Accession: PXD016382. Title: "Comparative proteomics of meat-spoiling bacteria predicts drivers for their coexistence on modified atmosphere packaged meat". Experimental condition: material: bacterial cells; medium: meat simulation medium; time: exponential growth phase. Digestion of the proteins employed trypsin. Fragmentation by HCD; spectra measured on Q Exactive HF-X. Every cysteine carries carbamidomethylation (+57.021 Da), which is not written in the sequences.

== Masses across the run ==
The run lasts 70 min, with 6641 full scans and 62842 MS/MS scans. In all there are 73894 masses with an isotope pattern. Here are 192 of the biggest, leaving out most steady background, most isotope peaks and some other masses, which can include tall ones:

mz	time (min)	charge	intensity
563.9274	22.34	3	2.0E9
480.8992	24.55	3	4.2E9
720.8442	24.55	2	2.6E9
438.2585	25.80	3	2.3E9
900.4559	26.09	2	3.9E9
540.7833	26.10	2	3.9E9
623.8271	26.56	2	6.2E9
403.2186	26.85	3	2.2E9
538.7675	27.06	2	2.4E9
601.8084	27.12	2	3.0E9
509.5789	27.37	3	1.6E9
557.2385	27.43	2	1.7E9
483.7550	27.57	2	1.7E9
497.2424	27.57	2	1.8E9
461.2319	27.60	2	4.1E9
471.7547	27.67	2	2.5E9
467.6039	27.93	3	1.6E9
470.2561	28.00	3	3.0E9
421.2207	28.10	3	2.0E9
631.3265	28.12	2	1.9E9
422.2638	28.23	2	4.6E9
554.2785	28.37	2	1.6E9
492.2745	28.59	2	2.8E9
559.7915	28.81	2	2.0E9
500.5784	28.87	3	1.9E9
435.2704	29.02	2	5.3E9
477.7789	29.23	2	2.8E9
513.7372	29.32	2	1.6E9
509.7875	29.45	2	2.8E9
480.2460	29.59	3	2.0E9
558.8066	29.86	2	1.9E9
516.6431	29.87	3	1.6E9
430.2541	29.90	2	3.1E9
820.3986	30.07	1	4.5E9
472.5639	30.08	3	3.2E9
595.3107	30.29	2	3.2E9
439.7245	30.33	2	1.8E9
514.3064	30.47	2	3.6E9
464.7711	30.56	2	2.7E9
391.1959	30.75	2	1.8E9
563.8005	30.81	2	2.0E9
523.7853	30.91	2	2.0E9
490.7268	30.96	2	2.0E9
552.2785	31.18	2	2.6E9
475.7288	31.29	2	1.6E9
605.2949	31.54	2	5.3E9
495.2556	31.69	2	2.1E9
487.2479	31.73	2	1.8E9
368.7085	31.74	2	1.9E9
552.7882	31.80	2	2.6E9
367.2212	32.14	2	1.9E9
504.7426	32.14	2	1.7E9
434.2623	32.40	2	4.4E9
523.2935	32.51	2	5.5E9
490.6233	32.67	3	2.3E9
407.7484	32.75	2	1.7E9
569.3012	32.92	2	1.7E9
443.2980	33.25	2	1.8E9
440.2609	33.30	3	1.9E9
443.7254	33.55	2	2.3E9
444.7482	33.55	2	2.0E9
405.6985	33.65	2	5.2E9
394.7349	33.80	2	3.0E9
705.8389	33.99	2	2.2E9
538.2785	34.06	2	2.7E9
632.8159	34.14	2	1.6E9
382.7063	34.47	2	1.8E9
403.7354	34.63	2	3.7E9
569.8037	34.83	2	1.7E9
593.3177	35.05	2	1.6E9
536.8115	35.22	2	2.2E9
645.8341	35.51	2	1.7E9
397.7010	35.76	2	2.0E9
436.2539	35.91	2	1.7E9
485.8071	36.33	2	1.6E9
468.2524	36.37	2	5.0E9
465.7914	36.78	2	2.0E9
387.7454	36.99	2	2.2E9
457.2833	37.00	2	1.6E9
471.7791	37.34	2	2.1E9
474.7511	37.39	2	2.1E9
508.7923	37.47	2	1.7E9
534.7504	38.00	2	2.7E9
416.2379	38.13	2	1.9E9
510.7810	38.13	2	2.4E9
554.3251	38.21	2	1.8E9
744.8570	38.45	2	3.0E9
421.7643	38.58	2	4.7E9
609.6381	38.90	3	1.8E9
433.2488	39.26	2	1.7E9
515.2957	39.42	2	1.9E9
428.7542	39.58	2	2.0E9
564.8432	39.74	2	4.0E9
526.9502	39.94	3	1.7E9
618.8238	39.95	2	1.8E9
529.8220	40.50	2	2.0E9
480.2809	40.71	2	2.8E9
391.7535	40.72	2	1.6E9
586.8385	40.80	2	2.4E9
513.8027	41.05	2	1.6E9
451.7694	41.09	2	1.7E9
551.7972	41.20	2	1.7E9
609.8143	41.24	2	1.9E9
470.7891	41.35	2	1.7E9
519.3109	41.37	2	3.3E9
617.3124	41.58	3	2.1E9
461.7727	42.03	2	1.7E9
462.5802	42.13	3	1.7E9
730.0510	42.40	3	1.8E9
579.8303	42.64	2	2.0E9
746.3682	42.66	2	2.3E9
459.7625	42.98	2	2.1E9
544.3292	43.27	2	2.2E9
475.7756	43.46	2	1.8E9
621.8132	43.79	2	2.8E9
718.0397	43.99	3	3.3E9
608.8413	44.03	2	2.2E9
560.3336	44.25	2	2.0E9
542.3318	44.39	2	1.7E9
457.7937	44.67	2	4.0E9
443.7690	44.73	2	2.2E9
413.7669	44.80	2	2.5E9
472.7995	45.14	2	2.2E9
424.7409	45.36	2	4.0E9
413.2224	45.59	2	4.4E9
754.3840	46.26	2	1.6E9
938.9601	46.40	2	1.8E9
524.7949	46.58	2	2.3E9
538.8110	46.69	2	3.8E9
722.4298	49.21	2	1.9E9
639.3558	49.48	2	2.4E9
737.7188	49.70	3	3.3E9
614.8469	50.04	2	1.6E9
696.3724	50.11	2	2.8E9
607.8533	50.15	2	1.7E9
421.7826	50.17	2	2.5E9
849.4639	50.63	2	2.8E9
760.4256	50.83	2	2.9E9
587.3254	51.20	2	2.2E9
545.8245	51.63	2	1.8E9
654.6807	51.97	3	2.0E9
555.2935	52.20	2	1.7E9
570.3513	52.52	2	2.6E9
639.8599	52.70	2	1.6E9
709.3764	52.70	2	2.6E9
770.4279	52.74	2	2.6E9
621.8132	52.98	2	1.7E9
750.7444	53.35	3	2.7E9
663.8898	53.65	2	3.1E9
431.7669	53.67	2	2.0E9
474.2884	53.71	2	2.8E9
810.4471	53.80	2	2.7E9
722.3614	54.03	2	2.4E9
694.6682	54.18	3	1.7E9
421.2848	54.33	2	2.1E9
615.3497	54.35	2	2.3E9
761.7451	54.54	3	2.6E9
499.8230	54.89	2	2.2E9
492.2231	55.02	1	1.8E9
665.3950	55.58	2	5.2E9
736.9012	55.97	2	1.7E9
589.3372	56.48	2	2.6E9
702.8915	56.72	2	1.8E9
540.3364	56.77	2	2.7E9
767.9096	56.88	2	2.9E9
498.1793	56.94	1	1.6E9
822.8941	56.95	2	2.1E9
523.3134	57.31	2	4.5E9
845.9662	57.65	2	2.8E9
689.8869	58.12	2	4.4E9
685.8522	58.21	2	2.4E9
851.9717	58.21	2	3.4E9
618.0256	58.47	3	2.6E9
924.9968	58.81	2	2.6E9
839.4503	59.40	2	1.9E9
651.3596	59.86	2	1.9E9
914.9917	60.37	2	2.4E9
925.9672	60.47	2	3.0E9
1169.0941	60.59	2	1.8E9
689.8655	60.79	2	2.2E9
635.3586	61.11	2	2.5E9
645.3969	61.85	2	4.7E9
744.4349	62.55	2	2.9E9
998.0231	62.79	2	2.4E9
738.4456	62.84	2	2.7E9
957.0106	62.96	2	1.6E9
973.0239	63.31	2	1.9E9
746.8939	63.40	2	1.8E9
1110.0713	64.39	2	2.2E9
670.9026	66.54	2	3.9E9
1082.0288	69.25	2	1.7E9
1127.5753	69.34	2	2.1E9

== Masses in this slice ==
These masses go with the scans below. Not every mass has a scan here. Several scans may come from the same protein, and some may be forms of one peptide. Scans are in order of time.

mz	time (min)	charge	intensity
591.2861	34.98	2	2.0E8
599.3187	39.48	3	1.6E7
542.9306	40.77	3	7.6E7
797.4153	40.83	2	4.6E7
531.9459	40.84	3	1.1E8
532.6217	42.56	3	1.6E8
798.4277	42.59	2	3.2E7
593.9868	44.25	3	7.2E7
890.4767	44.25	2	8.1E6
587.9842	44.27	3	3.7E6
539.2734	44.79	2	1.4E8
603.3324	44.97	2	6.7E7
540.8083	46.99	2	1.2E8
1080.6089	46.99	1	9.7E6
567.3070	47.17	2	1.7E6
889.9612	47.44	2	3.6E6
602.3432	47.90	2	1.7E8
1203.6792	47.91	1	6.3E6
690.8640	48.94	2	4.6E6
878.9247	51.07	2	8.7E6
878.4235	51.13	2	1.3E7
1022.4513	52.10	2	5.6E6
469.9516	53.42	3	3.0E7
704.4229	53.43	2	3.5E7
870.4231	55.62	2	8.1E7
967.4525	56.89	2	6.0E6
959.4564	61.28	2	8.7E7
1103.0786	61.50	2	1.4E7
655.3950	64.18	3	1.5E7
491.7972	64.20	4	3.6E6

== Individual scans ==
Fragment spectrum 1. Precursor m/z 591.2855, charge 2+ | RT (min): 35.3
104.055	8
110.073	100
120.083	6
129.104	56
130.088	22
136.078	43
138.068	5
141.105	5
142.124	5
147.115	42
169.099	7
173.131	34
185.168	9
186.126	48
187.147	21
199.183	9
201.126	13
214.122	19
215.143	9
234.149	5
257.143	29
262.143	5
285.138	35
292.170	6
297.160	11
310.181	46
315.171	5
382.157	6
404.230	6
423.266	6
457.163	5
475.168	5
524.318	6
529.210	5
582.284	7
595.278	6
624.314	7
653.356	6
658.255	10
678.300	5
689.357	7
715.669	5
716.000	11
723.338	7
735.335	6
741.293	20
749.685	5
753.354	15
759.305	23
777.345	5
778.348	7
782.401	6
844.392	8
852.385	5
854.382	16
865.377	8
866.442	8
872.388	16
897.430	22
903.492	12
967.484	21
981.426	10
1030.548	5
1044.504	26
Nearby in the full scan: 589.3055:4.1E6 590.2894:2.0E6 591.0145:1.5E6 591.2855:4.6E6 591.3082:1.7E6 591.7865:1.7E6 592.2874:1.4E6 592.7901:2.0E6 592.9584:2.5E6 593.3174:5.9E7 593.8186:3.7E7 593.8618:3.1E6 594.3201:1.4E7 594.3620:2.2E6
Peptide: HFDEETIYK
Reliability: confident
Other contenders: none in contention
From: Glutamyl-tRNA(Gln) amidotransferase subunit A (gatA, A0AAW9K2H9)
Marked peaks:
imm(H) 110.073
imm(F) 120.083
y1-H2O+ 129.104
y1-NH3+ 130.088
imm(Y) 136.078
y1+ 147.115
internal TI-CO 187.147
internal TI 215.143
a2+ 257.143
b2+ 285.138
y2-H2O+ 292.170
y2+ 310.181
b3-H2O+ 382.157
y3+ 423.266
y4+ 524.318
b4+ 529.210
parent-H2O++ 582.284
y5+ 653.356
b5+ 658.255
b6-H2O+ 741.293
b6+ 759.305
y6+ 782.401
a7+ 844.392
b7-H2O+ 854.382
b7+ 872.388
y7+ 897.430
y8+ 1044.504

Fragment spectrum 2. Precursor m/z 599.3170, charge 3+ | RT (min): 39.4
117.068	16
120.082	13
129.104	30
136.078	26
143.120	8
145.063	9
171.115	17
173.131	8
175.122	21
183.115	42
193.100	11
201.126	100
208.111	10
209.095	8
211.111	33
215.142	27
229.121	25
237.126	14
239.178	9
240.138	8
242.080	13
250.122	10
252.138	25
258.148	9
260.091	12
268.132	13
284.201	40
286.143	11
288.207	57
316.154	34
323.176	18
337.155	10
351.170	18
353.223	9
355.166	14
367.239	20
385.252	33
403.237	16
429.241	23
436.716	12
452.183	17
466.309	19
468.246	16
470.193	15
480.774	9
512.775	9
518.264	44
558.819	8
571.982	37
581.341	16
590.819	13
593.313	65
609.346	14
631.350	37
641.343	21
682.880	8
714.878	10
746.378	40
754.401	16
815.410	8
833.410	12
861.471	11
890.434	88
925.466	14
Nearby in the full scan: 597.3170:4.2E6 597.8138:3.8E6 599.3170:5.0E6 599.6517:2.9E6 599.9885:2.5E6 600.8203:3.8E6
Peptide: QPAAFTGVVGM(ox)KPTYGR
Reliability: probable
Other contenders: none in contention
From: Glutamyl-tRNA(Gln) amidotransferase subunit A (gatA, A0AAW9K2H9)
Marked peaks:
imm(F) 120.082
imm(Y) 136.078
y1+ 175.122
b2-H2O+ 208.111
b2-NH3+ 209.095
b4-NH3+ 351.170
y9-CH4SO++ 480.774
y9++ 512.775
y11-CH4SO++ 558.819
y11++ 590.819
y5+ 593.313
y12-CH4SO++ 609.346
y12++ 641.343
y13-CH4SO++ 682.880
y13++ 714.878
b8-H2O+ 754.401
y8-CH4SO+ 861.471
y8+ 925.466

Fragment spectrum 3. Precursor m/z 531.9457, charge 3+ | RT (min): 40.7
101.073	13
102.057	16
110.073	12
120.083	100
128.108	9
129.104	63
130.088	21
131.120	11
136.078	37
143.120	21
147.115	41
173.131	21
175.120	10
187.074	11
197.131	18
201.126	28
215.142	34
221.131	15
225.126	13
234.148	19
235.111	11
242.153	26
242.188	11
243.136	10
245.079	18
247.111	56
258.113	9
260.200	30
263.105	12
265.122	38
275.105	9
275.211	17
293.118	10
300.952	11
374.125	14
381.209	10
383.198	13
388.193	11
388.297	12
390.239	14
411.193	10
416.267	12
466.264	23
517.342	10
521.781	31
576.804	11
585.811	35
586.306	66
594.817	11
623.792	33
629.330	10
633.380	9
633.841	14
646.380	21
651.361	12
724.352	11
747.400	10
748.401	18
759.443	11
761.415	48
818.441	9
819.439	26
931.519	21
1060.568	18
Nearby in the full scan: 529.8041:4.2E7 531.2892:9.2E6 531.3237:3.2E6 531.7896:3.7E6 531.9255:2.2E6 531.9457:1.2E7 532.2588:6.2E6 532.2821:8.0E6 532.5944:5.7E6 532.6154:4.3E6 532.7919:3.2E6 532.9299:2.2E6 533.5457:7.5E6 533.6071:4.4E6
Peptide: EYLQEGIDEEIKK
Reliability: confident
Other contenders: none in contention
From: Glutamyl-tRNA(Gln) amidotransferase subunit A (gatA, A0AAW9K2H9)
Marked peaks:
imm(Q) 101.073
a1+ 102.057
y1-H2O+ 129.104
y1-NH3+ 130.088
imm(Y) 136.078
y1+ 147.115
a2+ 265.122
b2-H2O+ 275.105
y2+ 275.211
b2+ 293.118
internal DEE 374.125
y6++ 381.209
b3-H2O+ 388.193
y3+ 388.297
y8++ 466.264
y4+ 517.342
y9-H2O++ 521.781
y10-H2O++ 585.811
y10-NH3++ 586.306
y10++ 594.817
y5+ 646.380
y11++ 651.361
y6+ 761.415
y8+ 931.519
y9+ 1060.568

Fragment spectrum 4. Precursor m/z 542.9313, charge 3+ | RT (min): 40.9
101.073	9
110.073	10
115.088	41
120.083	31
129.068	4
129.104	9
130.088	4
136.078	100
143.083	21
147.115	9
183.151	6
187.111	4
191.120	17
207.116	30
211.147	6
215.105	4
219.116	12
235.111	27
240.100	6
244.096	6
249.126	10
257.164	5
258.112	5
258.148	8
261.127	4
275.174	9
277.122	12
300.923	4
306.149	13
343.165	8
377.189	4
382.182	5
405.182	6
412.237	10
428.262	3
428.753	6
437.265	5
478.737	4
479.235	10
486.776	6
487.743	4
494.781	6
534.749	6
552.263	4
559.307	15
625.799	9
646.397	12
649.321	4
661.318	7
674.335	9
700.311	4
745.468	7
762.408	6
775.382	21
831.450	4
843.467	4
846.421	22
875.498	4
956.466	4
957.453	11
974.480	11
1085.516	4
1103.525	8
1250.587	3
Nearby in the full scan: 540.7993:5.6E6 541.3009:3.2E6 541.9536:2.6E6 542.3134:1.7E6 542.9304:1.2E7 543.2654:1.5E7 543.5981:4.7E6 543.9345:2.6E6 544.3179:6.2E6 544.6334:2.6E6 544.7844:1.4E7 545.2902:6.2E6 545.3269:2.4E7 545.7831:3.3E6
Peptide: AAYAFEQATDFHQK
Reliability: confident
Other contenders: none in contention
From: Glutamyl-tRNA(Gln) amidotransferase subunit A (gatA, A0AAW9K2H9)
Marked peaks:
imm(Q) 101.073
imm(H) 110.073
a2+ 115.088
imm(F) 120.083
y1-H2O+ 129.104
y1-NH3+ 130.088
imm(Y) 136.078
b2+ 143.083
y1+ 147.115
internal AF-CO 191.120
internal AY-CO 207.116
internal AF 219.116
internal AY 235.111
internal EQ-H2O 240.100
internal FE-CO 249.126
y2-H2O+ 257.164
internal EQ 258.112
y2-NH3+ 258.148
y2+ 275.174
internal FE 277.122
b3+ 306.149
b4+ 377.189
internal YAF 382.182
internal FEQ 405.182
y3+ 412.237
y8-H2O++ 478.737
y8-NH3++ 479.235
y8++ 487.743
y9++ 552.263
y4+ 559.307
y10++ 625.799
y11++ 661.318
y5+ 674.335
y6+ 775.382
y7+ 846.421
y8-H2O+ 956.466
y8-NH3+ 957.453
y8+ 974.480
y9-H2O+ 1085.516
y9+ 1103.525
y10+ 1250.587

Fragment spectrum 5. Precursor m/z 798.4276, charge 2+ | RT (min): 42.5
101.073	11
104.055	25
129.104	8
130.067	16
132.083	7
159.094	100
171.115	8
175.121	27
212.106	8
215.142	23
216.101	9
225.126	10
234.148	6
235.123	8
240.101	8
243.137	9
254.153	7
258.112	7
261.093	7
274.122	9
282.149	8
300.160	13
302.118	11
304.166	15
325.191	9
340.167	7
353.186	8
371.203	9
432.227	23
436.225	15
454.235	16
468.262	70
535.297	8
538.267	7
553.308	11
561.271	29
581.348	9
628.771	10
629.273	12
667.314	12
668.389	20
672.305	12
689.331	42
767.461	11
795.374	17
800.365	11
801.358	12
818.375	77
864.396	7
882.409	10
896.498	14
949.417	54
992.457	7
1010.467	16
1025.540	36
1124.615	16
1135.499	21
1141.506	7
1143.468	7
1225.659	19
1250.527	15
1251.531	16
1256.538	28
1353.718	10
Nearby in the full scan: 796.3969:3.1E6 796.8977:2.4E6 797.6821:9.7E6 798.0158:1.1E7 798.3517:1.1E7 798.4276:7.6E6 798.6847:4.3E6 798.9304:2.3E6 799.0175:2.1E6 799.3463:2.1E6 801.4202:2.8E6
Peptide: ELGATVEEVSLPHSK
Reliability: confident
Other contenders: none in contention
From: Glutamyl-tRNA(Gln) amidotransferase subunit A (gatA, A0AAW9K2H9)
Marked peaks:
y1-H2O+ 129.104
a2+ 215.142
b2-H2O+ 225.126
y2+ 234.148
b2+ 243.137
b3-H2O+ 282.149
b3+ 300.160
b4-H2O+ 353.186
b5-H2O+ 454.235
y4+ 468.262
b6-H2O+ 553.308
y5+ 581.348
y8+ 896.498
y9+ 1025.540
y10+ 1124.615
y11+ 1225.659
y13+ 1353.718
Probably co-isolated: IGETHEGASQMDWMEQEQER (3+, m/z 797.68): b2+ 171.115, y1+ 175.121, y2+ 304.166, y3+ 432.227, b5+ 538.267, y4+ 561.271, b6+ 667.314, y5+ 689.331, b8+ 795.374, y6+ 818.375, b9+ 882.409, y7+ 949.417, b10+ 1010.467, y8+ 1135.499, b11+ 1141.506, y9+ 1250.527, b12+ 1256.538

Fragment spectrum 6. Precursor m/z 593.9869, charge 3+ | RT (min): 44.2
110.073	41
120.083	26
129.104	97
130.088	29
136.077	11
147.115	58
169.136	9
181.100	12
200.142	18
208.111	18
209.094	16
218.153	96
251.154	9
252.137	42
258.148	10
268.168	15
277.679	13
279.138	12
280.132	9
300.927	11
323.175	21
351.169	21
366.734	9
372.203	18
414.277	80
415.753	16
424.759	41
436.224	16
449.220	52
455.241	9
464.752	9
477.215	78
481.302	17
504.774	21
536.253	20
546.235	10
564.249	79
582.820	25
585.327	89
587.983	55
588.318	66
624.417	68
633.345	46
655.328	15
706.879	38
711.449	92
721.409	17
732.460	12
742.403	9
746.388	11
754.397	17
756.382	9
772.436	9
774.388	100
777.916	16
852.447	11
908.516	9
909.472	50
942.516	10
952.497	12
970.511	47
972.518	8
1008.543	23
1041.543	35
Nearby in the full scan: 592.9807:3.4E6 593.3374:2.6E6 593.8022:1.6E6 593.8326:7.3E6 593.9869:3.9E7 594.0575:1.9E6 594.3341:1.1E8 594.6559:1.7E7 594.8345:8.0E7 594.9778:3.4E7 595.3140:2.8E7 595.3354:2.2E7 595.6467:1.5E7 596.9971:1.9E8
Relative to scan 2, the neutral mass is about 15.99 Da lighter. Moved by the same mass, divided by the ion's charge: that scan's y8+ to 909.472, y9++ to 504.774, y11++ to 582.820, y12++ to 633.345, y13++ to 706.879.
Peptide: QPAAFTGVVGMKPTYGR
Reliability: confident
Other contenders: none in contention
From: Glutamyl-tRNA(Gln) amidotransferase subunit A (gatA, A0AAW9K2H9)
Marked peaks:
imm(F) 120.083
imm(Y) 136.077
b2-H2O+ 208.111
b2-NH3+ 209.094
internal TGV 258.148
b3-NH3+ 280.132
b4-NH3+ 351.169
y8++ 455.241
y9++ 504.774
y11++ 582.820
parent-H2O+++ 587.983
parent-H2O+++ 13C 588.318
y12++ 633.345
b7-H2O+ 655.328
y13++ 706.879
y6+ 721.409
y14++ 742.403
b8-H2O+ 754.397
y15++ 777.916
y7+ 852.447
y8+ 909.472
y9+ 1008.543

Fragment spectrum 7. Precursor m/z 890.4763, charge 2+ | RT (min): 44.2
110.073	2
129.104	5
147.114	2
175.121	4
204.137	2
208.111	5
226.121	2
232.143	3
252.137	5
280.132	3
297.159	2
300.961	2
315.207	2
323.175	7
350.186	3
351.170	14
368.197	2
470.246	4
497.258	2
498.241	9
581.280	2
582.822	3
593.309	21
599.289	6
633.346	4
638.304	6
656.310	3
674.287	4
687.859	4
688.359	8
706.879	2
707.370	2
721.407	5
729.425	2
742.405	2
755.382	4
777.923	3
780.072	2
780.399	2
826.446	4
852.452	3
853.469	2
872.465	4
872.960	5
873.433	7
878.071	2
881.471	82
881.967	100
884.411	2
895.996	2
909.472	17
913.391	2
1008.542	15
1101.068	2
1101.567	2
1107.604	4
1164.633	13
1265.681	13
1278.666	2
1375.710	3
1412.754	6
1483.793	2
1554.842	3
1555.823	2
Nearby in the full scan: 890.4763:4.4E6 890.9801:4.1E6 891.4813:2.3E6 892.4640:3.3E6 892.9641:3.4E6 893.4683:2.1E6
The same neutral mass as scan 6, at another charge and at about the same time. The peaks in common include scan 6's y7+, y8+, y9+, y11++, y12++, y13++, y14++ and y15++.
Peptide: QPAAFTGVVGMKPTYGR
Reliability: confident
Other contenders: none in contention
From: Glutamyl-tRNA(Gln) amidotransferase subunit A (gatA, A0AAW9K2H9)
Marked peaks:
y1+ 175.121
b2-H2O+ 208.111
b2+ 226.121
y2+ 232.143
b3-NH3+ 280.132
b3+ 297.159
b4-H2O+ 350.186
b4-NH3+ 351.170
b4+ 368.197
b5-H2O+ 497.258
b5-NH3+ 498.241
y11++ 582.822
y5+ 593.309
b6-NH3+ 599.289
y12++ 633.346
b7-NH3+ 656.310
y13++ 706.879
y6+ 721.407
y14++ 742.405
b8-NH3+ 755.382
y15++ 777.923
y16++ 826.446
y7+ 852.452
b9-H2O+ 853.469
parent-H2O++ 881.471
parent-NH3++ 881.967
y8+ 909.472
y9+ 1008.542
y10+ 1107.604
y11+ 1164.633
y12+ 1265.681
y13+ 1412.754
y14+ 1483.793
y15+ 1554.842

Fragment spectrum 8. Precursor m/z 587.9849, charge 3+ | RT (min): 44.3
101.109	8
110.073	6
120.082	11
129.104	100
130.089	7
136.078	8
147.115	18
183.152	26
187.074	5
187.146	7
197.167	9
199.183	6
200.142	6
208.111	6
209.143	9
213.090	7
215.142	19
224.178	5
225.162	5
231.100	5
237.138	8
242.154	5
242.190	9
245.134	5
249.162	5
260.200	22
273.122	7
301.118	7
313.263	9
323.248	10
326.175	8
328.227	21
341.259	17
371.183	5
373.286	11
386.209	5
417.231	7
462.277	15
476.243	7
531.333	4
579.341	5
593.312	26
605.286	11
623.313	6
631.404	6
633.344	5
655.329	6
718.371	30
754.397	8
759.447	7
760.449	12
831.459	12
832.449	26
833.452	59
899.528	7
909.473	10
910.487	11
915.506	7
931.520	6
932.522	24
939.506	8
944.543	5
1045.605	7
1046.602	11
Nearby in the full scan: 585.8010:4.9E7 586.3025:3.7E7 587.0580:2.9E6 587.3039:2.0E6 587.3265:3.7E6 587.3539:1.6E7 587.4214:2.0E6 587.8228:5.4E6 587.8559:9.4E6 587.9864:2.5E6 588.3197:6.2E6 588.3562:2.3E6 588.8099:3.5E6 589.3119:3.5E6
Peptide: no peptide assigned

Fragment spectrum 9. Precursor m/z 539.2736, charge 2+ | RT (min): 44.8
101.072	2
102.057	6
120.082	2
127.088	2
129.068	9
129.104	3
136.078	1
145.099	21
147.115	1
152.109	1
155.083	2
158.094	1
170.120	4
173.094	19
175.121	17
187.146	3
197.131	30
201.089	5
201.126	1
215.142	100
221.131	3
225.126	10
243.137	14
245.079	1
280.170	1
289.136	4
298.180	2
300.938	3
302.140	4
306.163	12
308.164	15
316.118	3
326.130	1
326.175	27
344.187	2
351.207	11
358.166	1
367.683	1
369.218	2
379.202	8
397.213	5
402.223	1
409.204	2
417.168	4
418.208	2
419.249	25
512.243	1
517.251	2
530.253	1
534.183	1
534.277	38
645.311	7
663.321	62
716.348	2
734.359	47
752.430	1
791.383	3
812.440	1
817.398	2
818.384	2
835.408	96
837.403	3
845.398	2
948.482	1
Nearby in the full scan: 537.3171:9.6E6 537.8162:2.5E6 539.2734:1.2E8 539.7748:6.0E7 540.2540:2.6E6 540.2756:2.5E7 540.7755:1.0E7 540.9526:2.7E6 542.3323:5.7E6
Peptide: EITAEDIMR
Reliability: confident
Other contenders: none in contention
From: Glutamyl-tRNA(Gln) amidotransferase subunit A (gatA, A0AAW9K2H9)
Marked peaks:
a1+ 102.057
internal TA-CO 145.099
internal TA-H2O 155.083
y1-NH3+ 158.094
internal TA 173.094
y1+ 175.121
internal AE 201.089
a2+ 215.142
b2-H2O+ 225.126
b2+ 243.137
internal ED 245.079
y2-NH3+ 289.136
internal TAE 302.140
y2+ 306.163
internal AED 316.118
b3-H2O+ 326.175
b3+ 344.187
internal EDI 358.166
y6++ 367.683
b4-H2O+ 397.213
y3-NH3+ 402.223
y7-H2O++ 409.204
internal TAED 417.168
y7++ 418.208
y3+ 419.249
y4-NH3+ 517.251
y4+ 534.277
y5-H2O+ 645.311
y5+ 663.321
y6-H2O+ 716.348
y6+ 734.359
y7-H2O+ 817.398
y7-NH3+ 818.384
y7+ 835.408

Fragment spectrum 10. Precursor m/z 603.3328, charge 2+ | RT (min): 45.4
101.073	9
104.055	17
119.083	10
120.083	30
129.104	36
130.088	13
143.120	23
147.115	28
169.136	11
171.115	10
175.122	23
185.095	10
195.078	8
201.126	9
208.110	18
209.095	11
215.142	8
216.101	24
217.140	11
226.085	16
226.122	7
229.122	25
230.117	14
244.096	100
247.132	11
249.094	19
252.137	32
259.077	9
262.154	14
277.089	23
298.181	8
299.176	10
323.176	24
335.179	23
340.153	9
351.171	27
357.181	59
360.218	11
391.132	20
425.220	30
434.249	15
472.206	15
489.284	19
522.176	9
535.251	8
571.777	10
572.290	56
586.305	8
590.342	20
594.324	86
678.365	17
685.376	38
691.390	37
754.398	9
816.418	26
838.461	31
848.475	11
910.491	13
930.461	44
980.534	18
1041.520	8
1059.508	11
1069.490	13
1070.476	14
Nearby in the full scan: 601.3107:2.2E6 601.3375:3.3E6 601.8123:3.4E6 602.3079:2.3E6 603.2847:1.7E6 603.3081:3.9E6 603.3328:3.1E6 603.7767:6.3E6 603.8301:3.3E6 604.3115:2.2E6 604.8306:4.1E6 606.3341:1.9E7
Compared with scan 7, this peptide measures about 574.29 Da lighter. Recurring here: scan 7's b2+. Moved by the same mass: that scan's y6+ to 147.115 (y1+ here), y8+ to 335.179 (y3+ here), y9+ to 434.249 (y4+ here), y11+ to 590.342 (y6+ here), y12+ to 691.390 (y7+ here).
Peptide: QPAAFTGVVGMK
Reliability: confident
Other contenders: none in contention
From: Glutamyl-tRNA(Gln) amidotransferase subunit A (gatA, A0AAW9K2H9)
Marked peaks:
a1+ 101.073
imm(M) 104.055
imm(F) 120.083
y1-H2O+ 129.104
y1-NH3+ 130.088
y1+ 147.115
b2-H2O+ 208.110
b2-NH3+ 209.095
b2+ 226.122
y3+ 335.179
b4-NH3+ 351.171
y4+ 434.249
y6+ 590.342
parent-H2O++ 594.324
y7+ 691.390
b8-H2O+ 754.398
y8+ 838.461
b10-H2O+ 910.491
y10+ 980.534

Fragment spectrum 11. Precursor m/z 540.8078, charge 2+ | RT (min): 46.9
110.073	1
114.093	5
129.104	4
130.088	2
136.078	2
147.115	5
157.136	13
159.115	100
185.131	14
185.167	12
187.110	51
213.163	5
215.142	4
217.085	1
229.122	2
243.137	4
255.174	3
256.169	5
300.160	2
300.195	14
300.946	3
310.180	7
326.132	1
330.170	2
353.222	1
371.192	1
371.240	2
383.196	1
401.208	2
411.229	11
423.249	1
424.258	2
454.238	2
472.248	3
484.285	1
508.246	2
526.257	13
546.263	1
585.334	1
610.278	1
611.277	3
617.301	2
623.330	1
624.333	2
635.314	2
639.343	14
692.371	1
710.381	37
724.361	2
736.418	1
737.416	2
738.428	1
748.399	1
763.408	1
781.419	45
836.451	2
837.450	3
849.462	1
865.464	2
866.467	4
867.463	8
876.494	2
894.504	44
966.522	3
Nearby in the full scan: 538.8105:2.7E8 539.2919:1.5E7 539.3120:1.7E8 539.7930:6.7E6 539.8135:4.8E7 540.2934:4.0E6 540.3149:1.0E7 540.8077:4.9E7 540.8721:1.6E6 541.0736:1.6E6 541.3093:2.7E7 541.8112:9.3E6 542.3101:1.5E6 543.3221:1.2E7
Peptide: SVLAAIDTYK
Reliability: confident
Other contenders: none in contention
From: Glutamyl-tRNA(Gln) amidotransferase subunit A (gatA, A0AAW9K2H9)
Marked peaks:
y1-H2O+ 129.104
y1-NH3+ 130.088
imm(Y) 136.078
y1+ 147.115
internal LA-CO 157.136
a2+ 159.115
internal LA 185.131
internal VL-CO 185.167
b2+ 187.110
internal VL 213.163
internal DT 217.085
internal ID 229.122
internal LAA 256.169
internal AID 300.160
b3+ 300.195
y2+ 310.180
internal IDT 330.170
b4-H2O+ 353.222
internal AIDT 401.208
y3+ 411.229
b5-H2O+ 424.258
y4-H2O+ 508.246
y4+ 526.257
y5+ 639.343
y6-H2O+ 692.371
y6+ 710.381
y7-H2O+ 763.408
y7+ 781.419
y8-H2O+ 876.494
y8+ 894.504

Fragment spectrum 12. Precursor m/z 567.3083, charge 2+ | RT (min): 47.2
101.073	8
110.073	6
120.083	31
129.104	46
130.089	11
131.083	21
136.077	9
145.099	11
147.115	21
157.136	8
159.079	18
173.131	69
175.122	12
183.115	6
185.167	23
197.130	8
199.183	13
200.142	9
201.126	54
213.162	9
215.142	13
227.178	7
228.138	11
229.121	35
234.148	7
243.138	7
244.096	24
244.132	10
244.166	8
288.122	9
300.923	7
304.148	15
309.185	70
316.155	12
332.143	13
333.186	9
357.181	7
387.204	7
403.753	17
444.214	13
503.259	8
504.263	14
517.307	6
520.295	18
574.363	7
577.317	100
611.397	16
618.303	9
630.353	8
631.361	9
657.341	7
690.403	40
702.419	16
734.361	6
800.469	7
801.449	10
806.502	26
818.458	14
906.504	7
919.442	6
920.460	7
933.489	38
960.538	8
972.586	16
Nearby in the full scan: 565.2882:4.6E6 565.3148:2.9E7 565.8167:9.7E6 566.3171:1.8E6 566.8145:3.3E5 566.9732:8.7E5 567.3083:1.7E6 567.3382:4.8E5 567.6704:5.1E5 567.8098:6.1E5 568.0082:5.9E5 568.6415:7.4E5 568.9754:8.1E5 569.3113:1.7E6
Peptide: SLDQIGPFTR
Reliability: confident
Other contenders: none in contention
From: Glutamyl-tRNA(Gln) amidotransferase subunit A (gatA, A0AAW9K2H9)
Marked peaks:
imm(Q) 101.073
imm(F) 120.083
a2+ 173.131
y1+ 175.122
b2-H2O+ 183.115
b2+ 201.126
b3+ 316.155
internal LDQ 357.181
b4+ 444.214
y4+ 520.295
y5+ 577.317
y6+ 690.403
y7+ 818.458
y8+ 933.489

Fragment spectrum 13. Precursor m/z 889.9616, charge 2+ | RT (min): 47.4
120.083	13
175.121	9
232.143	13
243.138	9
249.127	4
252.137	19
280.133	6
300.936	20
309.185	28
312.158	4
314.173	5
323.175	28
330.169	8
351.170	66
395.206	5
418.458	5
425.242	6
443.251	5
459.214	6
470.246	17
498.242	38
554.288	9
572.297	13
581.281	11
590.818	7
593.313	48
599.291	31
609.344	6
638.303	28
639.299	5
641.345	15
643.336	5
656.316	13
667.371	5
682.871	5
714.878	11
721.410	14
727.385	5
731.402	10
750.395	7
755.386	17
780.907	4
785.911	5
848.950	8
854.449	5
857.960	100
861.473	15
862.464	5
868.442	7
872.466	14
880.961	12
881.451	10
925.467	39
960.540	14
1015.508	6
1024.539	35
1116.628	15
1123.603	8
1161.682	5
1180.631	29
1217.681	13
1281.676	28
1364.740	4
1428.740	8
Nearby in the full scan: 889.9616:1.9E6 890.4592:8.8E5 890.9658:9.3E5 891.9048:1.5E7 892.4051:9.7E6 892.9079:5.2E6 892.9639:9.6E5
Against scan 2, the neutral mass is about 17.02 Da lighter. The peaks in common include scan 2's y1+, y5+, y8+, y11++, y12++ and y13++.
Peptide: (pyro)-QPAAFTGVVGM(ox)KPTYGR
Reliability: confident
Other contenders: none in contention
From: Glutamyl-tRNA(Gln) amidotransferase subunit A (gatA, A0AAW9K2H9)
Marked peaks:
imm(F) 120.083
y1+ 175.121
y2+ 232.143
internal FT 249.127
a3+ 252.137
b3+ 280.133
a4+ 323.175
b4+ 351.170
y3+ 395.206
a5+ 470.246
b5+ 498.242
b6-H2O+ 581.281
y11++ 590.818
y5+ 593.313
b6+ 599.291
y12-CH4SO++ 609.344
b7-H2O+ 638.303
y12++ 641.345
b7+ 656.316
y13++ 714.878
y6+ 721.410
a8+ 727.385
y14++ 750.395
b8+ 755.386
y15++ 785.911
b9+ 854.449
parent-CH4SO++ 857.960
y8-CH4SO+ 861.473
y7+ 868.442
parent-H2O++ 880.961
parent-NH3++ 881.451
y8+ 925.467
y9-CH4SO+ 960.540
y9+ 1024.539
y11-CH4SO+ 1116.628
y10+ 1123.603
y11+ 1180.631
y12-CH4SO+ 1217.681
y12+ 1281.676
y13+ 1428.740

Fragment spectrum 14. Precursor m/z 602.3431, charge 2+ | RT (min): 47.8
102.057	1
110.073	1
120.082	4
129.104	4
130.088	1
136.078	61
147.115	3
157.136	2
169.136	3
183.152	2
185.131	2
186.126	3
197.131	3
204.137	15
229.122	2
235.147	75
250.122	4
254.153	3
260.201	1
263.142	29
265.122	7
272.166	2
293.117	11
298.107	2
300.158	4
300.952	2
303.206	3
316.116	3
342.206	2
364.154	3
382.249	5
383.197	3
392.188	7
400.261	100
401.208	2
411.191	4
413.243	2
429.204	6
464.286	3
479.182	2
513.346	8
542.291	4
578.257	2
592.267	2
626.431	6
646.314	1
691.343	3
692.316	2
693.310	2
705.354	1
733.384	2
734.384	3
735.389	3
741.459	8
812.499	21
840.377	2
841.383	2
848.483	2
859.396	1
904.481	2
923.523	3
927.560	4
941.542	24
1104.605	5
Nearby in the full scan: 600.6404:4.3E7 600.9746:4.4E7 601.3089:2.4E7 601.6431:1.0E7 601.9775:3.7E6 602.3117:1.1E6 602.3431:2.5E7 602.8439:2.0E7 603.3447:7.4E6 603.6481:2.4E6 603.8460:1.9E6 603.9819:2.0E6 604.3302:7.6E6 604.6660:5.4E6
Peptide: VYEADLIPVGK
Reliability: confident
Other contenders: none in contention
From: Glutamyl-tRNA(Gln) amidotransferase subunit A (gatA, A0AAW9K2H9)
Marked peaks:
imm(E) 102.057
y1-H2O+ 129.104
y1-NH3+ 130.088
imm(Y) 136.078
y1+ 147.115
internal PV-CO 169.136
y2-H2O+ 186.126
internal PV 197.131
y2+ 204.137
internal DL 229.122
a2+ 235.147
internal PVG 254.153
b2+ 263.142
internal YE-CO 265.122
internal YE 293.117
internal EAD-H2O 298.107
internal ADL 300.158
y3+ 303.206
internal EAD 316.116
internal DLI 342.206
internal YEA 364.154
y4-H2O+ 382.249
b3+ 392.188
y4+ 400.261
internal ADLI 413.243
internal EADL 429.204
internal YEAD 479.182
y5+ 513.346
b5+ 578.257
y6+ 626.431
b6+ 691.343
y7+ 741.459
y8+ 812.499
y9-H2O+ 923.523
y9+ 941.542
y10+ 1104.605

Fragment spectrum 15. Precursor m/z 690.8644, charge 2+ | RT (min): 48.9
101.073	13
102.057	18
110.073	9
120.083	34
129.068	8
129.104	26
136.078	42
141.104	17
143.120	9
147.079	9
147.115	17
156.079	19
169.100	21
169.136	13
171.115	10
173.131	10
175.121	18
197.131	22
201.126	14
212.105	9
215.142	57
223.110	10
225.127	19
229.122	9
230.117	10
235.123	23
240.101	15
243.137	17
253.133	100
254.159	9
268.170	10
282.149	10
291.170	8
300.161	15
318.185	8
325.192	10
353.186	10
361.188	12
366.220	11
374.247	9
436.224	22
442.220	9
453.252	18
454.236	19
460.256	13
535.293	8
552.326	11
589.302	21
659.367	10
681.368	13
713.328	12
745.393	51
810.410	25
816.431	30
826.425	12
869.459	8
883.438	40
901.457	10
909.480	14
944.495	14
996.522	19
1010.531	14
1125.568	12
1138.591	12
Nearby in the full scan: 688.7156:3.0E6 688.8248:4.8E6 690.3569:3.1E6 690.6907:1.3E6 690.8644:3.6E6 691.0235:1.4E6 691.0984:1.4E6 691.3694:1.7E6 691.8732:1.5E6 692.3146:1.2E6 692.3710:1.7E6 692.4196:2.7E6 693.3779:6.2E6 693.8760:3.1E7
Compared with scan 5, this peptide measures about 215.13 Da lighter. Shared peaks include that scan's b2+ and b3+. Moved by the same mass: that scan's y4+ to 253.133 (y2+ here), y5+ to 366.220 (y3+ here), y8+ to 681.368 (y6+ here), y9+ to 810.410 (y7+ here), y10+ to 909.480 (y8+ here).
Peptide: ELGATVEEVSLPH
Reliability: confident
Other contenders: none in contention
From: Glutamyl-tRNA(Gln) amidotransferase subunit A (gatA, A0AAW9K2H9)
Marked peaks:
a1+ 102.057
imm(H) 110.073
y1+ 156.079
internal GAT-H2O 212.105
a2+ 215.142
b2-H2O+ 225.127
internal GAT 230.117
y2-H2O+ 235.123
b2+ 243.137
y2+ 253.133
b3-H2O+ 282.149
b3+ 300.161
b4-H2O+ 353.186
y3+ 366.220
y4+ 453.252
b5-H2O+ 454.236
y5+ 552.326
y6+ 681.368
y7+ 810.410
y8+ 909.480
y9+ 1010.531
y11+ 1138.591

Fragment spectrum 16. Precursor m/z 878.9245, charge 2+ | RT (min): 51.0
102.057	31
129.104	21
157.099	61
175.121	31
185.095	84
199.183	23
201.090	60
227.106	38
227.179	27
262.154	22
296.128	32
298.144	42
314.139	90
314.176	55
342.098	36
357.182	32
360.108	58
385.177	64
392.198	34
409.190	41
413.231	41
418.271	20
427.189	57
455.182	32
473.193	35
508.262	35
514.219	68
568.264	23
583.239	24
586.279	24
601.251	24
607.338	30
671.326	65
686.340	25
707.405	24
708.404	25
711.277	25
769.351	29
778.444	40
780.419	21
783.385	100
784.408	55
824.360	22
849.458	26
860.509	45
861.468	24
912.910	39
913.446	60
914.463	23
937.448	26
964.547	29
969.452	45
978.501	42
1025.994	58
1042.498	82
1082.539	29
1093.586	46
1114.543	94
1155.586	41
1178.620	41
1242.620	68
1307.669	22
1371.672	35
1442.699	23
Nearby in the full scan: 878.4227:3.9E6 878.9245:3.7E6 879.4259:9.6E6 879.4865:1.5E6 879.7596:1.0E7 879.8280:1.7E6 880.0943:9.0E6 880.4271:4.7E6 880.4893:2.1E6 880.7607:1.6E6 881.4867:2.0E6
Peptide: SPEAESLEELYVM(ox)SR selected as M+1
Reliability: confident
Other contenders: none in contention
From: Glutamyl-tRNA(Gln) amidotransferase subunit A (gatA, A0AAW9K2H9)
Marked peaks:
imm(E) 102.057
a2+ 157.099
y1+ 175.121
b2+ 185.095
y2+ 262.154
b3-H2O+ 296.128
internal PEA 298.144
b3+ 314.139
a4+ 357.182
b4+ 385.177
y3+ 409.190
internal PEAE 427.189
y4+ 508.262
b5+ 514.219
b6-H2O+ 583.239
b6+ 601.251
y5+ 671.326
y11++ 686.340
y6+ 784.408
y7-CH4SO+ 849.458
y8-CH4SO+ 978.501
y8+ 1042.498
y9+ 1155.586
y10-CH4SO+ 1178.620
y10+ 1242.620
y11-CH4SO+ 1307.669
y11+ 1371.672
y12+ 1442.699

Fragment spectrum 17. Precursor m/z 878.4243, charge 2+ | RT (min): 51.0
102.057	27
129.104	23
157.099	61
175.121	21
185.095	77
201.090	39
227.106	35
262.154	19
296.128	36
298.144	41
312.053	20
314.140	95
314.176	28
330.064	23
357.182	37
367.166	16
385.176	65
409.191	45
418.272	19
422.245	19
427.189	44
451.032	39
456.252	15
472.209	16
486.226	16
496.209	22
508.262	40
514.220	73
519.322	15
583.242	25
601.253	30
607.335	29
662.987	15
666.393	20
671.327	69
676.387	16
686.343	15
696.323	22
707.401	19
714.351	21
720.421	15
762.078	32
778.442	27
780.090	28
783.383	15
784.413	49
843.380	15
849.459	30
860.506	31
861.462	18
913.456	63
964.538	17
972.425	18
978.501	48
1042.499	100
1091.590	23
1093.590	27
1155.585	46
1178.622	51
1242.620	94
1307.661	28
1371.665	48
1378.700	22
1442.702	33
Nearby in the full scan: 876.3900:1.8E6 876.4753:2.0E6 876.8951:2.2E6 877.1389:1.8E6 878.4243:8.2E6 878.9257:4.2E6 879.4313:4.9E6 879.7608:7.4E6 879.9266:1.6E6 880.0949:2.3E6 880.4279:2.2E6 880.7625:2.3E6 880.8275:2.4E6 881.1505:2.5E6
Peptide: SPEAESLEELYVM(ox)SR
Reliability: confident
Other contenders: none in contention
From: Glutamyl-tRNA(Gln) amidotransferase subunit A (gatA, A0AAW9K2H9)
Marked peaks:
imm(E) 102.057
a2+ 157.099
y1+ 175.121
b2+ 185.095
internal EA 201.090
internal PE 227.106
y2+ 262.154
b3-H2O+ 296.128
internal PEA 298.144
b3+ 314.140
a4+ 357.182
b4-H2O+ 367.166
b4+ 385.176
y3+ 409.191
internal PEAE 427.189
a5+ 486.226
b5-H2O+ 496.209
y4+ 508.262
b5+ 514.220
b6-H2O+ 583.242
b6+ 601.253
y5+ 671.327
b7-H2O+ 696.323
y6+ 784.413
b8+ 843.380
y7-CH4SO+ 849.459
y7+ 913.456
b9+ 972.425
y8-CH4SO+ 978.501
y8+ 1042.499
y9-CH4SO+ 1091.590
y9+ 1155.585
y10-CH4SO+ 1178.622
y10+ 1242.620
y11-CH4SO+ 1307.661
y11+ 1371.665
y12-CH4SO+ 1378.700
y12+ 1442.702

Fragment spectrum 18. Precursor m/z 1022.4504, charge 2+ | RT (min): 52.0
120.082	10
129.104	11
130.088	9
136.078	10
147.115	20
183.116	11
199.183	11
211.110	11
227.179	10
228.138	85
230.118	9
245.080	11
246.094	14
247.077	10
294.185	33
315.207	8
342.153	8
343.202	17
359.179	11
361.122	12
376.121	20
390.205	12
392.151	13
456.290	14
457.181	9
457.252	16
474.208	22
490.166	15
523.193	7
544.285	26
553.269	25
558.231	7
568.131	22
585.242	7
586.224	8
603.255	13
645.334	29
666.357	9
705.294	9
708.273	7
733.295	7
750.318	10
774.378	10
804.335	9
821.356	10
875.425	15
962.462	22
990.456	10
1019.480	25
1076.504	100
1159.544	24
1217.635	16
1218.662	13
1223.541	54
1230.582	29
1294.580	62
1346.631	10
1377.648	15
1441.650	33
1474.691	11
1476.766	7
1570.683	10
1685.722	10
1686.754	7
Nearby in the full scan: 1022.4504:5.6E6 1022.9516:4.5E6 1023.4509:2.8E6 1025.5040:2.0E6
Peptide: LNMDEFAM(ox)GGSTETSYFK
Reliability: confident
Other contenders: none in contention
From: Glutamyl-tRNA(Gln) amidotransferase subunit A (gatA, A0AAW9K2H9)
Marked peaks:
imm(F) 120.082
y1-H2O+ 129.104
y1-NH3+ 130.088
imm(Y) 136.078
y1+ 147.115
b2-NH3+ 211.110
b2+ 228.138
internal DE 245.080
internal NM 246.094
internal MD 247.077
y2+ 294.185
b3-NH3+ 342.153
b3+ 359.179
internal NMD 361.122
internal MDE 376.121
internal DEF 392.151
b4-NH3+ 457.181
y3+ 457.252
b4+ 474.208
internal NMDE 490.166
internal MDEF 523.193
y4+ 544.285
b5-H2O+ 585.242
b5-NH3+ 586.224
b5+ 603.255
y5+ 645.334
b6-NH3+ 733.295
b6+ 750.318
y6+ 774.378
b7-NH3+ 804.335
b7+ 821.356
y7+ 875.425
y8+ 962.462
parent-CH4SO++ 990.456
y9+ 1019.480
y10+ 1076.504
y11-CH4SO+ 1159.544
y11+ 1223.541
y12-CH4SO+ 1230.582
y12+ 1294.580
y13-CH4SO+ 1377.648
y13+ 1441.650
y14+ 1570.683
y15+ 1685.722

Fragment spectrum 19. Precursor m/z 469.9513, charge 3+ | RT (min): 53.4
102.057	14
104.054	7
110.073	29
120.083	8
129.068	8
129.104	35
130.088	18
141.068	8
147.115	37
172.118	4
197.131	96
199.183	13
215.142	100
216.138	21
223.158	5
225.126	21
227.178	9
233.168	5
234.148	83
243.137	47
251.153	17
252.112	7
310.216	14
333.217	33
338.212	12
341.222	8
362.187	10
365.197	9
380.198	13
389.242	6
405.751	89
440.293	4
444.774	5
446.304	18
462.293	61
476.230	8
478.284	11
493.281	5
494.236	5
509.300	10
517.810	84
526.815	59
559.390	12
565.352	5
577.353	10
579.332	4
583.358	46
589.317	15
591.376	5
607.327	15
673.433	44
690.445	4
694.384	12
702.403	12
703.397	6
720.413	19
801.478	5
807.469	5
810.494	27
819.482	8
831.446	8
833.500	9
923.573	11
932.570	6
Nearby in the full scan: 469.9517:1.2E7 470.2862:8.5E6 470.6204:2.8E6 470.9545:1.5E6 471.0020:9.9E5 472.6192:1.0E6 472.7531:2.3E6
Peptide: ELIELHNLLVSK
Reliability: confident
Other contenders: none in contention
From: Glutamyl-tRNA(Gln) amidotransferase subunit A (gatA, A0AAW9K2H9)
Marked peaks:
a1+ 102.057
imm(H) 110.073
y1-H2O+ 129.104
y1-NH3+ 130.088
y1+ 147.115
internal LI-CO 199.183
a2+ 215.142
y2-H2O+ 216.138
internal LH-CO 223.158
b2-H2O+ 225.126
internal LI 227.178
y2+ 234.148
b2+ 243.137
internal LH 251.153
internal HN 252.112
y3+ 333.217
b3-H2O+ 338.212
internal NLL 341.222
internal ELH-H2O 362.187
internal LHN 365.197
internal ELH 380.198
y10+++ 389.242
y7++ 405.751
internal NLLV 440.293
y4+ 446.304
y8++ 462.293
internal LHNL 478.284
internal IELH 493.281
y9-H2O++ 517.810
y9++ 526.815
y5+ 559.390
y10++ 583.358
y6+ 673.433
y7+ 810.494
b7-H2O+ 831.446
y8+ 923.573

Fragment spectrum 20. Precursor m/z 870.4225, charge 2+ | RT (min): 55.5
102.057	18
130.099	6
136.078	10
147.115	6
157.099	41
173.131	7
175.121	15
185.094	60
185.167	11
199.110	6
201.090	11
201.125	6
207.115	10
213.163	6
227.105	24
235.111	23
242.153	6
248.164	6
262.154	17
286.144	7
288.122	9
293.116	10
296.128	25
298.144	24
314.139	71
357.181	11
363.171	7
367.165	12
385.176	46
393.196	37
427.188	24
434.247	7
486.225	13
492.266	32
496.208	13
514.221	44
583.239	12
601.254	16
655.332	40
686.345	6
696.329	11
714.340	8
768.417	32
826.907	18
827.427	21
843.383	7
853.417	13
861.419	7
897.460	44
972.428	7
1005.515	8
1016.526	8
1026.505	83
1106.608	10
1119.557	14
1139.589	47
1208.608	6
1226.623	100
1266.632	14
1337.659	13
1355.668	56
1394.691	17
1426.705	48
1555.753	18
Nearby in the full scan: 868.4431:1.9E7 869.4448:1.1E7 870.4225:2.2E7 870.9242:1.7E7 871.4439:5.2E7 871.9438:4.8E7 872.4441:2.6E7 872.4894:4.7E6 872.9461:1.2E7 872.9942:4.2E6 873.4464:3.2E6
Relative to scan 17, this peptide measures about 16.00 Da lighter. Shared peaks include that scan's b3+, b4+, b5+, b6+, b8+, b9+, y1+ and y2+. Moved by the same mass: scan 17's y3+ to 393.196, y4+ to 492.266, y5+ to 655.332, y6+ to 768.417, y7+ to 897.460.
Peptide: SPEAESLEELYVMSR
Reliability: confident
Other contenders: none in contention
From: Glutamyl-tRNA(Gln) amidotransferase subunit A (gatA, A0AAW9K2H9)
Marked peaks:
imm(E) 102.057
imm(Y) 136.078
a2+ 157.099
internal SL-CO 173.131
y1+ 175.121
b2+ 185.094
internal PE-CO 199.110
internal EA 201.090
internal SL 201.125
internal PE 227.105
y2+ 262.154
a3+ 286.144
internal AES 288.122
b3-H2O+ 296.128
internal PEA 298.144
b3+ 314.139
a4+ 357.181
b4-H2O+ 367.165
b4+ 385.176
y3+ 393.196
internal PEAE 427.188
a5+ 486.225
y4+ 492.266
b5-H2O+ 496.208
b5+ 514.221
b6-H2O+ 583.239
b6+ 601.254
y5+ 655.332
a7+ 686.345
b7-H2O+ 696.329
b7+ 714.340
y6+ 768.417
y14++ 826.907
b8+ 843.383
parent-H2O++ 861.419
y7+ 897.460
b9+ 972.428
y8+ 1026.505
y9+ 1139.589
y10-H2O+ 1208.608
y10+ 1226.623
y11-H2O+ 1337.659
y11+ 1355.668
y12+ 1426.705
y13+ 1555.753

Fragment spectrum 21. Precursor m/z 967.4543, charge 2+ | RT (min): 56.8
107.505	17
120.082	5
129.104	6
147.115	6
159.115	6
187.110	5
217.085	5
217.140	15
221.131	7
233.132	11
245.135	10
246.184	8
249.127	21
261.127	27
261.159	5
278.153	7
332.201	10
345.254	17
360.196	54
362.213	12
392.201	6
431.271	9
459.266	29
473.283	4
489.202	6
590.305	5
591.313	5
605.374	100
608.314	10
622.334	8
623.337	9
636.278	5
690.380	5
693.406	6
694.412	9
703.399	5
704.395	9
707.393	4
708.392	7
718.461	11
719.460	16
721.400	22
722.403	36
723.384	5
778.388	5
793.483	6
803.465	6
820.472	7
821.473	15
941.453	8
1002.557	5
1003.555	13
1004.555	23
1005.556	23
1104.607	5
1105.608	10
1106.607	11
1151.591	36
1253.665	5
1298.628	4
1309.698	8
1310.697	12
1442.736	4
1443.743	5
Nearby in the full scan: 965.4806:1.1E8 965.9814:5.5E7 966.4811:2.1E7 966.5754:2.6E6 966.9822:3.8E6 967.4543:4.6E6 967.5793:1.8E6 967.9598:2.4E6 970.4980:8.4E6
Peptide: MLEDFM(ox)PIYDATVMNK
Reliability: probable
Other contenders: none in contention
From: Glutamyl-tRNA(Gln) amidotransferase subunit A (gatA, A0AAW9K2H9)
Marked peaks:
imm(F) 120.082
y1-H2O+ 129.104
y1+ 147.115
a2+ 217.140
b2+ 245.135
y2+ 261.159
y3+ 392.201
b4+ 489.202
b5+ 636.278
y7+ 778.388
y8+ 941.453
y10+ 1151.591
y11+ 1298.628

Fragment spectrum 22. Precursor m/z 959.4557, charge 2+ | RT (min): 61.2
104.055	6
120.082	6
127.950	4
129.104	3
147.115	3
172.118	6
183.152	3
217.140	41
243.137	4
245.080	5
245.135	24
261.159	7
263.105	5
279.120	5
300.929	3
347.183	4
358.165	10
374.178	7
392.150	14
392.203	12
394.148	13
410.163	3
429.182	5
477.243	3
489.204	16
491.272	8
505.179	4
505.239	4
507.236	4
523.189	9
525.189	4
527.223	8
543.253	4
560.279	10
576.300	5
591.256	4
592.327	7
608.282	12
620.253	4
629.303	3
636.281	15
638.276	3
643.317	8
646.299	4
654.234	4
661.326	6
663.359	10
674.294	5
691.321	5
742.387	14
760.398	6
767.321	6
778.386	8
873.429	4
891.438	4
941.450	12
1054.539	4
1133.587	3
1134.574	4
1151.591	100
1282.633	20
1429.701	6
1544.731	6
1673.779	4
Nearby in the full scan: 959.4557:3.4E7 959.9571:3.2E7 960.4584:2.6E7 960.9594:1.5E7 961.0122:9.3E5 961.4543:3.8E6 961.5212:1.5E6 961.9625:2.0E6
Compared with scan 21, the neutral mass is about 16.00 Da lighter. Recurring here: scan 21's b4+, b5+, y1+, y2+, y3+, y7+, y8+ and y10+. Shifted by that mass: that scan's y11+ to 1282.633.
Peptide: MLEDFMPIYDATVMNK
Reliability: confident
Other contenders: none in contention
From: Glutamyl-tRNA(Gln) amidotransferase subunit A (gatA, A0AAW9K2H9)
Marked peaks:
imm(M) 104.055
imm(F) 120.082
y1-H2O+ 129.104
y1+ 147.115
a2+ 217.140
internal LE 243.137
internal ED 245.080
b2+ 245.135
y2+ 261.159
internal DF 263.105
internal FM 279.120
internal LED 358.165
b3+ 374.178
internal EDF 392.150
y3+ 392.203
internal DFM 394.148
b4+ 489.204
y4+ 491.272
internal LEDF 505.239
internal EDFM 523.189
internal PIYDA 560.279
y10++ 576.300
y5+ 592.327
a5+ 608.282
b5+ 636.281
internal PIYDAT 661.326
y6+ 663.359
b6+ 767.321
y7+ 778.386
y8+ 941.450
y9+ 1054.539
y10-H2O+ 1133.587
y10-NH3+ 1134.574
y10+ 1151.591
y11+ 1282.633
y12+ 1429.701
y13+ 1544.731
y14+ 1673.779

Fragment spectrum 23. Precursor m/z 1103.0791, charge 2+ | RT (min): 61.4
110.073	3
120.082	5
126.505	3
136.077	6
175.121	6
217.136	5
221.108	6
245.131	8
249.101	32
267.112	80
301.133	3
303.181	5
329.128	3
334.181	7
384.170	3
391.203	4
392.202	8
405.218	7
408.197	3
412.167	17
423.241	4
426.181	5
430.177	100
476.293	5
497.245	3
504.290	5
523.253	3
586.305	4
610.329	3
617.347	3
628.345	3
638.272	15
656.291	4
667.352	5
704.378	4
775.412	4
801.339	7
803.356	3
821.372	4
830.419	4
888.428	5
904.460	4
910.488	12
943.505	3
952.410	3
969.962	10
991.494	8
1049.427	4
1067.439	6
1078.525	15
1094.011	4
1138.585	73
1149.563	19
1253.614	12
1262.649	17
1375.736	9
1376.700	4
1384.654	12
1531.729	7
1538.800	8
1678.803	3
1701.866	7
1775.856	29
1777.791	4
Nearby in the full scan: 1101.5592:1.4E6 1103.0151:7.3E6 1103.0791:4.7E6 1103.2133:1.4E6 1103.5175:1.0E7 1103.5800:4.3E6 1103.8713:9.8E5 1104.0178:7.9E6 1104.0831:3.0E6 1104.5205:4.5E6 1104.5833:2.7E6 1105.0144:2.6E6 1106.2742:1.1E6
Peptide: YGIAVYYIIASSEASSNLQR
Reliability: confident
Other contenders: none in contention
From: Glutamyl-tRNA(Gln) amidotransferase subunit A (gatA, A0AAW9K2H9)
Marked peaks:
imm(Y) 136.077
y1+ 175.121
y2+ 303.181
b3+ 334.181
b4+ 405.218
a5+ 476.293
internal AVYY 497.245
b5+ 504.290
y5+ 617.347
b6+ 667.352
y6+ 704.378
y7+ 775.412
b7+ 830.419
y8+ 904.460
b8+ 943.505
y9+ 991.494
y10+ 1078.525
y11+ 1149.563
y12+ 1262.649
y13+ 1375.736
y14+ 1538.800
y15+ 1701.866
Probably co-isolated: EHYPFFMDPMPNLYFTR (2+, m/z 1103.01): b2+ 267.112, y3+ 423.241, b3+ 430.177, y4+ 586.305, b6+ 821.372, y7+ 910.488, b7+ 952.410, b8+ 1067.439, y9+ 1138.585, y10+ 1253.614, y11+ 1384.654, y12+ 1531.729, y13+ 1678.803, y14+ 1775.856

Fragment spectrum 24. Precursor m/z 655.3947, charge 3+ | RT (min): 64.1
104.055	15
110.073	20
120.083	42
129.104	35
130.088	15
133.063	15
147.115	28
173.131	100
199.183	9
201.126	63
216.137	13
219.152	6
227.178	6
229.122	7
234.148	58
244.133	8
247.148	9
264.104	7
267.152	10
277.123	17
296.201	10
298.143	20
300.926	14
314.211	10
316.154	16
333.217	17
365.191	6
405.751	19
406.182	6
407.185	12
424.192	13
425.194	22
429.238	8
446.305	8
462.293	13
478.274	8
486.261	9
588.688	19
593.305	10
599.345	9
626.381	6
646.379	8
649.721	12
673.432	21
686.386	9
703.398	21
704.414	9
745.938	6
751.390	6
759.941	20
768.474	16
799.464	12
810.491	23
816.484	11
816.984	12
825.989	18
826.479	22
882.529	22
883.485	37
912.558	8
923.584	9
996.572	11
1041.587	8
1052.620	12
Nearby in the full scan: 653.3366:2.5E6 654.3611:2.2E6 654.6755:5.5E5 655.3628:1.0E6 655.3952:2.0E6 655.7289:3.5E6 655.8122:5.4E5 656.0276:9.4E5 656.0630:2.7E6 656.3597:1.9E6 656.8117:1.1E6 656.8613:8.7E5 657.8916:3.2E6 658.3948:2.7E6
Compared with scan 19, the neutral mass is about 556.33 Da heavier. Recurring here: scan 19's y2+, y3+, y4+, y6+, y7+, y7++, y8+ and y8++. Moved by the same mass: scan 19's b2+ to 799.464 (b7+ here).
Peptide: SLLDKELIELHNLLVSK
Reliability: confident
Other contenders: none in contention
From: Glutamyl-tRNA(Gln) amidotransferase subunit A (gatA, A0AAW9K2H9)
Marked peaks:
imm(H) 110.073
y1-H2O+ 129.104
y1-NH3+ 130.088
y1+ 147.115
a2+ 173.131
internal LL-CO 199.183
b2+ 201.126
y2-H2O+ 216.137
internal LL 227.178
internal LD 229.122
y2+ 234.148
internal DK 244.133
b3-H2O+ 296.201
b3+ 314.211
y3+ 333.217
y7++ 405.751
b4+ 429.238
y4+ 446.305
y8++ 462.293
internal LDKE 486.261
y15+++ 588.688
y16+++ 626.381
b11++ 646.379
parent-NH3+++ 649.721
y6+ 673.432
b6+ 686.386
b12++ 703.398
y12++ 704.414
b13++ 759.941
y13++ 768.474
b7+ 799.464
y7+ 810.491
b14++ 816.484
y14-H2O++ 816.984
y14++ 825.989
y15++ 882.529
b8+ 912.558
y8+ 923.584
b9+ 1041.587
y9+ 1052.620

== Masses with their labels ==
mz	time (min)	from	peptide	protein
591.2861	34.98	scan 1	HFDEETIYK	gatA
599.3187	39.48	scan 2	QPAAFTGVVGM(ox)KPTYGR	gatA
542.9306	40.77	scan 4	AAYAFEQATDFHQK	gatA
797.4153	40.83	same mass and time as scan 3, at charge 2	EYLQEGIDEEIKK	gatA
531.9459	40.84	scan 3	EYLQEGIDEEIKK	gatA
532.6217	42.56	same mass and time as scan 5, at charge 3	ELGATVEEVSLPHSK	gatA
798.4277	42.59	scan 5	ELGATVEEVSLPHSK	gatA
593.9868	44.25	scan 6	QPAAFTGVVGMKPTYGR	gatA
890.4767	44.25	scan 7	QPAAFTGVVGMKPTYGR	gatA
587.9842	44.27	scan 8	unknown	-
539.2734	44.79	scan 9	EITAEDIMR	gatA
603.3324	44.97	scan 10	QPAAFTGVVGMK	gatA
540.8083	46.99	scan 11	SVLAAIDTYK	gatA
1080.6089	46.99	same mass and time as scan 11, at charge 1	SVLAAIDTYK	gatA
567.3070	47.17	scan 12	SLDQIGPFTR	gatA
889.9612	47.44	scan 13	(pyro)-QPAAFTGVVGM(ox)KPTYGR	gatA
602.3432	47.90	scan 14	VYEADLIPVGK	gatA
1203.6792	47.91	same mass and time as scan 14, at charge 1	VYEADLIPVGK	gatA
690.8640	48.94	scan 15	ELGATVEEVSLPH	gatA
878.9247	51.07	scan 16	SPEAESLEELYVM(ox)SR selected as M+1	gatA
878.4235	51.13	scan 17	SPEAESLEELYVM(ox)SR	gatA
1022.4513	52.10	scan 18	LNMDEFAM(ox)GGSTETSYFK	gatA
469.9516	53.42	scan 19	ELIELHNLLVSK	gatA
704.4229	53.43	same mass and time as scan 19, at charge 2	ELIELHNLLVSK	gatA
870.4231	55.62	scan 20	SPEAESLEELYVMSR	gatA
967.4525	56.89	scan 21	MLEDFM(ox)PIYDATVMNK	gatA
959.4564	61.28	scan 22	MLEDFMPIYDATVMNK	gatA
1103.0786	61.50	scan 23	YGIAVYYIIASSEASSNLQR	gatA
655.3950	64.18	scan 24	SLLDKELIELHNLLVSK	gatA
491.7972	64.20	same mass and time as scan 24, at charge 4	SLLDKELIELHNLLVSK	gatA

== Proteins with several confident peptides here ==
- Scans 1, 2, 3, 4, 5, 6, 7, 9, 10, 11, 12, 13, 14, 15, 16, 17, 18, 19, 20, 21, 22, 23 and 24: 17 peptides of Glutamyl-tRNA(Gln) amidotransferase subunit A (gatA, A0AAW9K2H9). These scans cover residues 2-27, 93-137, 179-195, 207-216, 264-321, 331-345 and 458-480 of its 484 residues.